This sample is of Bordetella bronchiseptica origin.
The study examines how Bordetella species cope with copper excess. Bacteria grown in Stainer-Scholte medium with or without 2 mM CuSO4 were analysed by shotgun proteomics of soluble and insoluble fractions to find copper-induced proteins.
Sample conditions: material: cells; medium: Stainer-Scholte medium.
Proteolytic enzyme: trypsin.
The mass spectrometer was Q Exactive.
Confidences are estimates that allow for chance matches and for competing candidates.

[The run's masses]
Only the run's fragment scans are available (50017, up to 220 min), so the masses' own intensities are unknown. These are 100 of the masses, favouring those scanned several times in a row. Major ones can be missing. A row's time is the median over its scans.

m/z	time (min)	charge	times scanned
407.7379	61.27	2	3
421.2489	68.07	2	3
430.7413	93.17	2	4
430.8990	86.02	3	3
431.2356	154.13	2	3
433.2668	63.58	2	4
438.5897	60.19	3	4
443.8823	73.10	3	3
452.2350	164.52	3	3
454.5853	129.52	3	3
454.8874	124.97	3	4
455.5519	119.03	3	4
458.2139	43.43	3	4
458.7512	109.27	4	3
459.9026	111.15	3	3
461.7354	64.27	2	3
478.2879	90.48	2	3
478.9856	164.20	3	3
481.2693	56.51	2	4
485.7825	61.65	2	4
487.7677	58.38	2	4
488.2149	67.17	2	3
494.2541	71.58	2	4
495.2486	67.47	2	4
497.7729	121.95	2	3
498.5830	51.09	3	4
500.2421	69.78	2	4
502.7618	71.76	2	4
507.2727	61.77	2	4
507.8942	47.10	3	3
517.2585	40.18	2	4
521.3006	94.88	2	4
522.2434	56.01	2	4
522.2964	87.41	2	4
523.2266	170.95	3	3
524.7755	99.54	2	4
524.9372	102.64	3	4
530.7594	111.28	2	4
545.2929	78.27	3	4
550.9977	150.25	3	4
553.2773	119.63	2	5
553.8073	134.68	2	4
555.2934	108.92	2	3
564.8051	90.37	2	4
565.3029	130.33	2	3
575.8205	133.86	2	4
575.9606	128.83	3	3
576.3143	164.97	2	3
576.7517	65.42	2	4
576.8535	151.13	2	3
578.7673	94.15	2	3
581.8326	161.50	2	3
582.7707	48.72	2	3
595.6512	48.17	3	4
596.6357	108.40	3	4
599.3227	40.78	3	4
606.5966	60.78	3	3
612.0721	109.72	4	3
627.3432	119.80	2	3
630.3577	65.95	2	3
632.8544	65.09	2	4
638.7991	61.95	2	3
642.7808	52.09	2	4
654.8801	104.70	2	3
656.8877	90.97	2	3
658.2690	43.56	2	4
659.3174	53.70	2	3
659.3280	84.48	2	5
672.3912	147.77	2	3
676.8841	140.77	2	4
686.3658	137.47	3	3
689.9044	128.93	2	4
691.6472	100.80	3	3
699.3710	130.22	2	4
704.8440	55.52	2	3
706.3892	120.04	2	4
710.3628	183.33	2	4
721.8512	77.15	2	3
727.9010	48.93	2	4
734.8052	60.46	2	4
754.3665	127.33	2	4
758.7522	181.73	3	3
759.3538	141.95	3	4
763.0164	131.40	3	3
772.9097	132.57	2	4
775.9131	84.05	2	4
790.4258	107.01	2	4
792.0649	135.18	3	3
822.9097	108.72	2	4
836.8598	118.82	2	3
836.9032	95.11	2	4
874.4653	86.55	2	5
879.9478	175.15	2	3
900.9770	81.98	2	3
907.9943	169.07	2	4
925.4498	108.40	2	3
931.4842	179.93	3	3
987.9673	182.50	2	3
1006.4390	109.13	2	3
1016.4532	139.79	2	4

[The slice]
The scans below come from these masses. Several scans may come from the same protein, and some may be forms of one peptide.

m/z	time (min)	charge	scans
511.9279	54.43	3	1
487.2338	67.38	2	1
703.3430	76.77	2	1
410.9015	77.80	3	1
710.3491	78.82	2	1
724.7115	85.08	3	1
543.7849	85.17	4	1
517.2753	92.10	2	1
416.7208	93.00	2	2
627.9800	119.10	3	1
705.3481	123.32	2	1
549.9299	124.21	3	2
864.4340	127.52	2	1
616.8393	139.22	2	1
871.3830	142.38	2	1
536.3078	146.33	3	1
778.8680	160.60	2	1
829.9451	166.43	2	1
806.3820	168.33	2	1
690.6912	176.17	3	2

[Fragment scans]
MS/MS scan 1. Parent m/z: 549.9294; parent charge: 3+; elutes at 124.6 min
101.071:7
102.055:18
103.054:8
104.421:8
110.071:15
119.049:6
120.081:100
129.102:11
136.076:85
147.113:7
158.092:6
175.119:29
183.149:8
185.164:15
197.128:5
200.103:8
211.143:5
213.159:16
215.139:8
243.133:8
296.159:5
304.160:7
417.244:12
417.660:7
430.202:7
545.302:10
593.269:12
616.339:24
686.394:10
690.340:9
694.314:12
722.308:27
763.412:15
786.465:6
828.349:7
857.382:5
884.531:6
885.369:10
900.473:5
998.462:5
Explained peaks:
ion	m/z
y1 +R	175.119
y2 +E	304.160
y3 +I	417.244
y4 +Q	545.302
y5 +A	616.339
y6 +F	763.412
b4	430.202
b5 +Y	593.269
b6 +E	722.308
b7 +Y	885.369
y1-NH3	158.092
y11-NH3²⁺	694.314
a7	857.382
int(AQ)	200.103
int(IE-CO)	215.139
int(IE)	243.133
imm(Q)	101.071
imm(E)	102.055
imm(F)	120.081
imm(Y)	136.076
Putative IDs: {"RSEGYEYFAQIER": "99%"}

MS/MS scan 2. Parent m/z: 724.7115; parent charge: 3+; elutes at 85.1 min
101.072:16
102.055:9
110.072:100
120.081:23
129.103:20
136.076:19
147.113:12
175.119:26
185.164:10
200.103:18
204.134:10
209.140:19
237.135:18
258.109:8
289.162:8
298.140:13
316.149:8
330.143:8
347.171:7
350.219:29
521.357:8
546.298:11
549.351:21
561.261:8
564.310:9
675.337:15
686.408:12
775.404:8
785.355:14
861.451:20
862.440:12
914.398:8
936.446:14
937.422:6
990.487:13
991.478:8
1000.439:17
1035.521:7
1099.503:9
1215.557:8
Explained peaks:
ion	m/z
y1 +R	175.119
y5	561.261
y7 +SH	785.355
y8 +E	914.398
y11 +TSL	1215.557
b5	549.351
b6 +H	686.408
b2-NH3	237.135
b16-NH3²⁺	862.440
a5	521.357
int(EAG)	258.109
imm(E)	102.055
imm(H)	110.072
Putative IDs: {"RPVPVHLSATSLESHEEAGR": "90%"}
Likely also present: IVHVDATSQFM(ox)GK/2 at m/z 724.87, with y1 147.113, y2 204.134, b3 350.219, b5 564.310, y9 1000.439, y10 1099.503

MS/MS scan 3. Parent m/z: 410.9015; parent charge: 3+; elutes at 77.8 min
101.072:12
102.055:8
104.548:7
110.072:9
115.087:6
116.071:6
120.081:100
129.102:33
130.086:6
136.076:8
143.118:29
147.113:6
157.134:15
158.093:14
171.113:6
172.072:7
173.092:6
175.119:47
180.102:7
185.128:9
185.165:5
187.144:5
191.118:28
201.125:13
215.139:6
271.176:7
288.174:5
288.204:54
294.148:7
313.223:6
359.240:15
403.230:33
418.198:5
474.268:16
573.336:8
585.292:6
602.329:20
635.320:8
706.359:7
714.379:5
Explained peaks: none made
Putative IDs: no confident match

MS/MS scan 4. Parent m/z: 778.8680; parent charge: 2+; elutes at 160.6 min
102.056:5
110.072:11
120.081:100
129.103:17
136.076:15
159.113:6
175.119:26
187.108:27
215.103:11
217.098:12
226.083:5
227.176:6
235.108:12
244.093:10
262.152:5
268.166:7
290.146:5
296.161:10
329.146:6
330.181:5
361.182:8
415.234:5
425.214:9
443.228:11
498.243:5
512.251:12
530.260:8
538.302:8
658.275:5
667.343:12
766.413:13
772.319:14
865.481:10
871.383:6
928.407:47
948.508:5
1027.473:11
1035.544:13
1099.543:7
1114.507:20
Explained peaks:
ion	m/z
y1 +R	175.119
y2 +D	290.146
y3 +A	361.182
y4 +H	498.243
y5 +C(cam)	658.275
y6 +N	772.319
y7 +V	871.383
y8 +G	928.407
y9 +V	1027.473
y10 +S	1114.507
b3 +(pyro)-QAL	296.161
b4 +F	443.228
b5 +S	530.260
b4-H2O	425.214
b5-H2O	512.251
a3	268.166
a4	415.234
int(SV-CO)	159.113
int(SV)	187.108
int(FS-H2O)	217.098
int(FS)	235.108
imm(H)	110.072
imm(F)	120.081
Putative IDs: {"(pyro)-QALFSVGVNC(cam)HADR": "99%"}

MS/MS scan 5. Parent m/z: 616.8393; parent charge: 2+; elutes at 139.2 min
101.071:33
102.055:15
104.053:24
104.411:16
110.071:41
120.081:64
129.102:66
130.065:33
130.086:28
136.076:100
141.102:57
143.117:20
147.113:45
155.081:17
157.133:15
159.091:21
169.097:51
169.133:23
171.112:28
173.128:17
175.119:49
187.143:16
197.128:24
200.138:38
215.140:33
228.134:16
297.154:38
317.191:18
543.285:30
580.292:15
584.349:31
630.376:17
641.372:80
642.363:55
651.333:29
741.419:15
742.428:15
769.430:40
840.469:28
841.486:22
Explained peaks:
ion	m/z
y1 +R	175.119
y3 +AA	317.191
y6 +PAV	584.349
y7 +G	641.372
y8 +Q	769.430
y9 +A	840.469
a2	197.128
int(PAQ)	297.154
imm(Q)	101.071
Putative IDs: {"(pyro)-QLAPAQGPAVAAR": "99%"}

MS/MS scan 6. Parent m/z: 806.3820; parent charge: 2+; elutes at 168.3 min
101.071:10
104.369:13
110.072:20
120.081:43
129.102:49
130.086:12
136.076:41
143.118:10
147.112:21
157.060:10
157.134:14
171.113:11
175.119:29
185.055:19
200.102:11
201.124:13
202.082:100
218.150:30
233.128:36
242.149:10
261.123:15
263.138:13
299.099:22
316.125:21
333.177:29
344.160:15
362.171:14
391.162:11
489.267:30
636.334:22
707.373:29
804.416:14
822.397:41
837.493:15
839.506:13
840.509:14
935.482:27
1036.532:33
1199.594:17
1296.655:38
Explained peaks:
ion	m/z
y1 +K	147.112
y2 +A	218.150
y3 +D	333.177
y5 +GV	489.267
y6 +F	636.334
y7 +A	707.373
y8 +D	822.397
y9 +L	935.482
y10 +T	1036.532
y11 +Y	1199.594
y12 +P	1296.655
b2 +SN	202.082
b3 +N	316.125
y1-H2O	129.102
y1-NH3	130.086
y2-NH3	201.124
b2-NH3	185.055
b3-NH3	299.099
int(PY-CO)	233.128
int(PY)	261.123
int(PYT-H2O)	344.160
int(PYT)	362.171
int(DAFG)	391.162
imm(F)	120.081
imm(Y)	136.076
Putative IDs: {"SNNPYTLDAFGVDAK": "99%"}

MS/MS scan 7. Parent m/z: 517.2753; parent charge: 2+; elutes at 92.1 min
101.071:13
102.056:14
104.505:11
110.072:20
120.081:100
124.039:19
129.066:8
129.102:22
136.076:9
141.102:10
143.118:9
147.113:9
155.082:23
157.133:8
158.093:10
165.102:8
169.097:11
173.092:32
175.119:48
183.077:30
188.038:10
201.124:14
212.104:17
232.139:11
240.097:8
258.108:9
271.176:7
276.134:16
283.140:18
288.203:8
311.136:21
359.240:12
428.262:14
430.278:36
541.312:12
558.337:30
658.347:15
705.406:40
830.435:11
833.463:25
Explained peaks:
ion	m/z
y1 +R	175.119
y2 +I	288.203
y3 +A	359.240
y4 +A	430.278
y5 +Q	558.337
y6 +F	705.406
y8 +GA	833.463
b3 +EAG	258.108
y1-NH3	158.093
y2-NH3	271.176
y5-NH3	541.312
b2-H2O	183.077
b3-H2O	240.097
b4-H2O	311.136
a1	102.056
a2	173.092
int(AG)	129.066
int(FQ)	276.134
imm(Q)	101.071
imm(F)	120.081
Putative IDs: {"EAGAFQAAIR": "99%"}

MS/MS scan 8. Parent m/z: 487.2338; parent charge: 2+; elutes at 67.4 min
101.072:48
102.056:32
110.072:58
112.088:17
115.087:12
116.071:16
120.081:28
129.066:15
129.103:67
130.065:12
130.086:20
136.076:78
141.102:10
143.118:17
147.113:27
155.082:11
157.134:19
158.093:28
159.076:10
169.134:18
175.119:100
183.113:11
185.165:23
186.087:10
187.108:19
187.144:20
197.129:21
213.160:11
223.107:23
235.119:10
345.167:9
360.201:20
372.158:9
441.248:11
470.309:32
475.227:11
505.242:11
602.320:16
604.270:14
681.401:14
Explained peaks: none made
Putative IDs: no reliable match

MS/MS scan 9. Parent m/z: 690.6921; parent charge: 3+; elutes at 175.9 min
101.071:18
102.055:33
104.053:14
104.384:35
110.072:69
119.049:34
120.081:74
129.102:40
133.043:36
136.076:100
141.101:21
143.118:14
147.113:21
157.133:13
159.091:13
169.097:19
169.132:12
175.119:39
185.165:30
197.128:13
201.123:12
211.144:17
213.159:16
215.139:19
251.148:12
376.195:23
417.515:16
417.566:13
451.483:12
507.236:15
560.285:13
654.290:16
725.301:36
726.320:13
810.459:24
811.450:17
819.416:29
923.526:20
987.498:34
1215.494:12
Explained peaks:
ion	m/z
y1 +R	175.119
y4 +WAQ	560.285
y7 +GTT	819.416
y9 +PA	987.498
b2 +VI	213.159
b7	810.459
b8 +I	923.526
a2	185.165
imm(Q)	101.071
imm(E)	102.055
imm(H)	110.072
imm(F)	120.081
imm(C(cam))	133.043
imm(W)	159.091
Putative IDs: {"VILFHEAIC(cam)PAGTTWAQR": "90%"}

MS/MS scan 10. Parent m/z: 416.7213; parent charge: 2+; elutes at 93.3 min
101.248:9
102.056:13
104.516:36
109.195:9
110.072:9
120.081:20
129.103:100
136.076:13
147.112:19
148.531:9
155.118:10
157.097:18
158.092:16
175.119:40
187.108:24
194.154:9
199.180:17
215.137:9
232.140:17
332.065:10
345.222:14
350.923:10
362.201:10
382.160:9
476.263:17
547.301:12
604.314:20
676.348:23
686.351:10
Explained peaks:
ion	m/z
y1 +R	175.119
y2 +G	232.140
y3 +L	345.222
y4 +M	476.263
y5 +A	547.301
y6 +E	676.348
b2 +GV	157.097
y1-NH3	158.092
a2	129.103
imm(E)	102.056
Putative IDs: {"GVEAMLGR": "99%"}

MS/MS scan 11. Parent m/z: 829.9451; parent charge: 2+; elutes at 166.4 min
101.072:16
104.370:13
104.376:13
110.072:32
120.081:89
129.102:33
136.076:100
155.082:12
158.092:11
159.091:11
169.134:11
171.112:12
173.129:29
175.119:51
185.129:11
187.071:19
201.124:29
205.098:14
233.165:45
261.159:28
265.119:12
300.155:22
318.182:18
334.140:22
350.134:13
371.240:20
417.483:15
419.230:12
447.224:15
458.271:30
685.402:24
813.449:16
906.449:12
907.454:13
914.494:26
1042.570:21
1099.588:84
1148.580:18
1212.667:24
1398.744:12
Explained peaks:
ion	m/z
y1 +R	175.119
y3 +PV	371.240
y4 +S	458.271
y7 +GAV	685.402
y8 +Q	813.449
y9 +T	914.494
y11 +GA	1042.570
y12 +G	1099.588
y13 +L	1212.667
y15 +GE	1398.744
b2 +LF	261.159
b3 +G	318.182
b4 +E	447.224
y1-NH3	158.092
a2	233.165
a4	419.230
int(LG)	171.112
int(GE)	187.071
int(FG)	205.098
int(GEL)	300.155
int(FGE)	334.140
imm(Q)	101.072
imm(F)	120.081
Putative IDs: {"LFGELGGATQGAVSPVR": "99%"}

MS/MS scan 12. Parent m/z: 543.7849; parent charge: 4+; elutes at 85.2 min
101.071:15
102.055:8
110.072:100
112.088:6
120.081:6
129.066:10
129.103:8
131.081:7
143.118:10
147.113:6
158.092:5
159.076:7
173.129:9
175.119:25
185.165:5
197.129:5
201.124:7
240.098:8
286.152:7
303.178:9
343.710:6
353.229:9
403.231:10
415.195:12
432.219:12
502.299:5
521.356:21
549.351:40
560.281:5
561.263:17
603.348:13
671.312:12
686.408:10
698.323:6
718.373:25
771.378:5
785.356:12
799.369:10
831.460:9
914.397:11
Same neutral mass as scan 2, in a different charge state and at about the same time. Recurring here: scan 2's b5, b6, y1, y5, y7 and y8.
Explained peaks:
ion	m/z
y1 +R	175.119
y3 +AG	303.178
y4 +E	432.219
y5 +E	561.263
y6 +H	698.323
y7 +S	785.356
y8 +E	914.397
b3 +RPV	353.229
b5 +PV	549.351
b6 +H	686.408
b6²⁺	343.710
y1-NH3	158.092
y3-NH3	286.152
y4-NH3	415.195
a5	521.356
int(AG-CO)	101.071
int(AG)	129.066
int(SA-CO)	131.081
int(SA)	159.076
int(LS-CO)	173.129
int(PV)	197.129
int(LS)	201.124
imm(E)	102.055
imm(H)	110.072
imm(R-NH3)	112.088
Putative IDs: {"RPVPVHLSATSLESHEEAGR": "99%"}

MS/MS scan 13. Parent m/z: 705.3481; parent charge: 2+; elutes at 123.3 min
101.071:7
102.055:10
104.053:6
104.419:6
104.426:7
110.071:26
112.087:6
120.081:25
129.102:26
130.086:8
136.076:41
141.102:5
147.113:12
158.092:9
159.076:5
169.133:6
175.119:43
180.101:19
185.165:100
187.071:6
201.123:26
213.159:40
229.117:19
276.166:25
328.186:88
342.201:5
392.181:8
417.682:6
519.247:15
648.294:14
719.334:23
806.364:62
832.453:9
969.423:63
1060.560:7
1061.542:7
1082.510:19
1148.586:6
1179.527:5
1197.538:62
Explained peaks:
ion	m/z
y1 +R	175.119
y2 +T	276.166
y4 +NE	519.247
y5 +E	648.294
y6 +A	719.334
y7 +S	806.364
y8 +Y	969.423
y9 +L	1082.510
y10 +D	1197.538
b2 +VI	213.159
b3 +D	328.186
y1-NH3	158.092
y10-H2O	1179.527
a2	185.165
int(SA)	159.076
int(ID-CO)	201.123
int(ID)	229.117
int(IDL)	342.201
int(DLY)	392.181
imm(E)	102.055
imm(R-NH3)	112.087
imm(Y)	136.076
Putative IDs: {"VIDLYSAENETR": "99%"}

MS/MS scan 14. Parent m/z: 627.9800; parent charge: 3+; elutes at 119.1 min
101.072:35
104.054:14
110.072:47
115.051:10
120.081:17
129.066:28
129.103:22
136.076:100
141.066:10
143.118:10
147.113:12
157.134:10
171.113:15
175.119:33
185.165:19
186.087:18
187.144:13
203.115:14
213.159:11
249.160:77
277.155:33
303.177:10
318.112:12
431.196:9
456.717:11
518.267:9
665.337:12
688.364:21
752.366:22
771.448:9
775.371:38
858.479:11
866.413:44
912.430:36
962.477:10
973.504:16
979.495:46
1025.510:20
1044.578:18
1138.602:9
Explained peaks:
ion	m/z
y1 +R	175.119
y3 +GA	303.177
y7	775.371
y8 +H	912.430
y8²⁺	456.717
y9 +L	1025.510
y10 +L	1138.602
b2 +AG	129.066
b3 +G	186.087
a2	101.072
int(DAM)	318.112
int(DAML)	431.196
imm(M)	104.054
imm(H)	110.072
Putative IDs: {"AGGQDAMLLLHSQQEGAR": "90%"}
Likely also present: LYLNSFNQTR/2 at m/z 628.32, with b2 277.155, y4 518.267, y5 665.337, y6 752.366, y7 866.413, y8 979.495

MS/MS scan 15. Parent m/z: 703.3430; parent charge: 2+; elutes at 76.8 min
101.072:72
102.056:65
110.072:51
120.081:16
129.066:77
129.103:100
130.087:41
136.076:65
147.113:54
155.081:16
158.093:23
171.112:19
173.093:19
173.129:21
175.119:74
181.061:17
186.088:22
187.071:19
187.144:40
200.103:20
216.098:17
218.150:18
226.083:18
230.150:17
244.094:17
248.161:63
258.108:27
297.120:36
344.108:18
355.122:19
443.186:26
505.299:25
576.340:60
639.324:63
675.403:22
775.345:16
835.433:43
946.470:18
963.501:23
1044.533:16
Explained peaks:
ion	m/z
y1 +K	147.113
y2 +T	248.161
y5 +GSI	505.299
y6 +A	576.340
y7 +V	675.403
y8 +C(cam)	835.433
y9 +Q	963.501
b2 +GA	129.066
b3 +E	258.108
b5 +NA	443.186
y1-H2O	129.103
y1-NH3	130.087
y2-H2O	230.150
y9-NH3	946.470
b4-NH3	355.122
a2	101.072
int(NA-CO)	158.093
int(VA)	171.112
int(NA)	186.088
int(AQ)	200.103
int(AGS)	216.098
int(EN-H2O)	226.083
int(EN)	244.094
imm(E)	102.056
Putative IDs: {"GAENAQC(cam)VAGSITK": "99%"}

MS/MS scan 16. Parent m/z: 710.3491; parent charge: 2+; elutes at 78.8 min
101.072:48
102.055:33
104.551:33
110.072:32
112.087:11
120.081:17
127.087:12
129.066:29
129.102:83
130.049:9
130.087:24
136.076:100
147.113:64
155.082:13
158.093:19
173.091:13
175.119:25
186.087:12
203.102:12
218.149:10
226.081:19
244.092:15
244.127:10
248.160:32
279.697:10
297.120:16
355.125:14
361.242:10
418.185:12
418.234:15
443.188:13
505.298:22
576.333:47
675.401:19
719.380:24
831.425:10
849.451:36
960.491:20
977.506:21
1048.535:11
Relative to scan 15, the neutral mass is about 14.01 Da heavier. Recurring here: that scan's b2, b5, y1, y2, y5, y6 and y7. Shifted by that mass: scan 15's y8 to 849.451, y9 to 977.506.
Explained peaks:
ion	m/z
y1 +K	147.113
y2 +T	248.160
y3 +I	361.242
y5 +GS	505.298
y6 +A	576.333
y7 +V	675.401
y8 +C(pam)	849.451
y9 +Q	977.506
y10 +A	1048.535
b2 +GA	129.066
b5 +ENA	443.188
y1-H2O	129.102
y1-NH3	130.087
y8-H2O	831.425
y9-NH3	960.491
b4-NH3	355.125
a2	101.072
int(NA-CO)	158.093
int(NA)	186.087
int(EN-H2O)	226.081
int(EN)	244.092
imm(E)	102.055
Putative IDs: {"GAENAQC(pam)VAGSITK": "90%"}

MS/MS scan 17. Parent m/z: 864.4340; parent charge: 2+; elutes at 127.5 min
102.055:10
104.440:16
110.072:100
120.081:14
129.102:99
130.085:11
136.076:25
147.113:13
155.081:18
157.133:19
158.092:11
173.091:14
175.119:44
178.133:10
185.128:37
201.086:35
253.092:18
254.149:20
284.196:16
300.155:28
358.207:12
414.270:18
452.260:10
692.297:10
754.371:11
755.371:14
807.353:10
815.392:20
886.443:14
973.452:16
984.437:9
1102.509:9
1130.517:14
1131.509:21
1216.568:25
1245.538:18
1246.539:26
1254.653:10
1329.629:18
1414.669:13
Explained peaks:
ion	m/z
y1 +R	175.119
y6	815.392
y7 +A	886.443
y8 +S	973.452
y9 +E	1102.509
y10 +N	1216.568
y11 +L	1329.629
b2 +EA	201.086
b3 +V	300.155
y1-NH3	158.092
y13-H2O²⁺	755.371
a1	102.055
a2	173.091
imm(H)	110.072
imm(F)	120.081
Putative IDs: {"EAVVLNESAPFHC(cam)VR": "99%"}

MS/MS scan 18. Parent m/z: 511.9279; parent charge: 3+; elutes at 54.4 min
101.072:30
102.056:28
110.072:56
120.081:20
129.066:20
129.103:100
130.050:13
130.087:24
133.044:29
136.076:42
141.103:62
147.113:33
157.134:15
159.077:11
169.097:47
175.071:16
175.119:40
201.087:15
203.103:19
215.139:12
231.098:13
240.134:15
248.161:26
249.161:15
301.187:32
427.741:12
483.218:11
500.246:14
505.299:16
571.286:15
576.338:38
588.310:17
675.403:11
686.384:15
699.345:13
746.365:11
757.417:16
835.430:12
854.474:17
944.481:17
Compared with scan 15, the neutral mass is about 128.09 Da heavier. Recurring here: that scan's y1, y2, y5, y6, y7 and y8. Moved by the same mass: scan 15's b5 to 571.286 (b6 here).
Explained peaks:
ion	m/z
y1 +K	147.113
y2 +T	248.161
y5 +GSI	505.299
y6 +A	576.338
y7 +V	675.403
y8 +C(cam)	835.430
b5	500.246
b6 +A	571.286
b7 +Q	699.345
y1-H2O	129.103
y1-NH3	130.087
b2-NH3	169.097
b3-NH3	240.134
b5-NH3	483.218
imm(Q)	101.072
imm(E)	102.056
imm(C(cam))	133.044
Putative IDs: {"KGAENAQC(cam)VAGSITK": "99%"}

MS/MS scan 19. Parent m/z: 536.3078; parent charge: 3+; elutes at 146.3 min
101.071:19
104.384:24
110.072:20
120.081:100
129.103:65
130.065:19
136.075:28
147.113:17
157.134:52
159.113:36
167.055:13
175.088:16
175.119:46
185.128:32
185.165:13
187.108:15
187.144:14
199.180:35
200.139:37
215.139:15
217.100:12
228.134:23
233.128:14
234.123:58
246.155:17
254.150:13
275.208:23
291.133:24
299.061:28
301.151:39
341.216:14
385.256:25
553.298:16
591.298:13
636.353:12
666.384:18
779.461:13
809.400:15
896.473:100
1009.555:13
Explained peaks:
ion	m/z
y1 +R	175.119
y3 +PI	385.256
y5 +NH	636.353
y7 +PY	896.473
y8 +L	1009.555
b2 +IA	185.128
b3-H2O	254.150
a2	157.134
int(SVN)	301.151
int(NLL)	341.216
imm(H)	110.072
imm(Y)	136.075
Putative IDs: {"IASVNLLPYNHPIR": "90%"}

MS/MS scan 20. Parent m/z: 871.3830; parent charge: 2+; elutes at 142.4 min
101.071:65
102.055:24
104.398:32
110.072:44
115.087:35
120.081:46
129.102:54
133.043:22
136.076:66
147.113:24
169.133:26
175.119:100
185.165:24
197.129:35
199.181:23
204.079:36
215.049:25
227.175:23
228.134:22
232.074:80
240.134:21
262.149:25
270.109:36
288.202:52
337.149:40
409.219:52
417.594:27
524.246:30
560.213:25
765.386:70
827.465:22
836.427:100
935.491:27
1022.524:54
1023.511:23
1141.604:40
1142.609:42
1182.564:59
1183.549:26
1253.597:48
Explained peaks:
ion	m/z
y1 +R	175.119
y2 +S	262.149
y3 +F	409.219
y4 +D	524.246
y7 +GAI	765.386
y8 +A	836.427
y9 +V	935.491
y10 +S	1022.524
y11 +C(cam)	1182.564
y12 +A	1253.597
b2 +AC(cam)	232.074
b5 +EQA	560.213
a2	204.079
int(VAG)	228.134
imm(Q)	101.071
imm(E)	102.055
imm(F)	120.081
imm(C(cam))	133.043
Putative IDs: {"AC(cam)EQAC(cam)SVAGAIDFSR": "99%"}

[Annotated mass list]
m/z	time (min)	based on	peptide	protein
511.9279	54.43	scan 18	KGAENAQC(cam)VAGSITK	Luciferase-like monooxygenase (A0ABR4R6R3)
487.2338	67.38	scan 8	unassigned	-
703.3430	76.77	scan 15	GAENAQC(cam)VAGSITK	Luciferase-like monooxygenase (A0ABR4R6R3)
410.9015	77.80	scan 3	unassigned	-
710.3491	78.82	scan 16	GAENAQC(pam)VAGSITK	Luciferase-like monooxygenase (A0ABR4R6R3)
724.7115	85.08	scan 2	RPVPVHLSATSLESHEEAGR	Luciferase-like monooxygenase (A0ABR4R6R3)
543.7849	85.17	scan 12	RPVPVHLSATSLESHEEAGR	Luciferase-like monooxygenase (A0ABR4R6R3)
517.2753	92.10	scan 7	EAGAFQAAIR	4Fe-4S dicluster domain protein (A0ABR4REA6)
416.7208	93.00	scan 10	GVEAMLGR	4Fe-4S dicluster domain protein (A0ABR4REA6)
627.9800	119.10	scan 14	AGGQDAMLLLHSQQEGAR	4Fe-4S dicluster domain protein (A0ABR4REA6)
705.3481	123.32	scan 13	VIDLYSAENETR	4Fe-4S dicluster domain protein (A0ABR4REA6)
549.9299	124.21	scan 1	RSEGYEYFAQIER	Luciferase-like monooxygenase (A0ABR4R6R3)
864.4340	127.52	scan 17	EAVVLNESAPFHC(cam)VR	4Fe-4S dicluster domain protein (A0ABR4REA6)
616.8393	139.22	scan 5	(pyro)-QLAPAQGPAVAAR	4Fe-4S dicluster domain protein (A0ABR4REA6)
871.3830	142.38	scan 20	AC(cam)EQAC(cam)SVAGAIDFSR	4Fe-4S dicluster domain protein (A0ABR4REA6)
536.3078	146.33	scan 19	IASVNLLPYNHPIR	Luciferase-like monooxygenase (A0ABR4R6R3)
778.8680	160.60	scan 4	(pyro)-QALFSVGVNC(cam)HADR	Luciferase-like monooxygenase (A0ABR4R6R3)
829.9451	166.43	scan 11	LFGELGGATQGAVSPVR	4Fe-4S dicluster domain protein (A0ABR4REA6)
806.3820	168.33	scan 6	SNNPYTLDAFGVDAK	Luciferase-like monooxygenase (A0ABR4R6R3)
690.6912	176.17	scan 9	VILFHEAIC(cam)PAGTTWAQR	Luciferase-like monooxygenase (A0ABR4R6R3)

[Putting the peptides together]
- Scans 1, 2, 4, 6, 9, 12, 15, 16, 18 and 19: 8 peptides of Luciferase-like monooxygenase (L490_0392, A0ABR4R6R3). These scans cover residues 3-20, 74-87, 110-124, 168-187, 213-227, 229-242 and 270-282 of its 368 residues.
- Scans 5, 7, 10, 11, 13, 14, 17 and 20: 8 peptides of 4Fe-4S dicluster domain protein (L490_1924, A0ABR4REA6). These scans cover residues 26-35, 50-66, 216-231, 372-389, 491-503, 616-630, 640-647 and 670-681 of its 685 residues.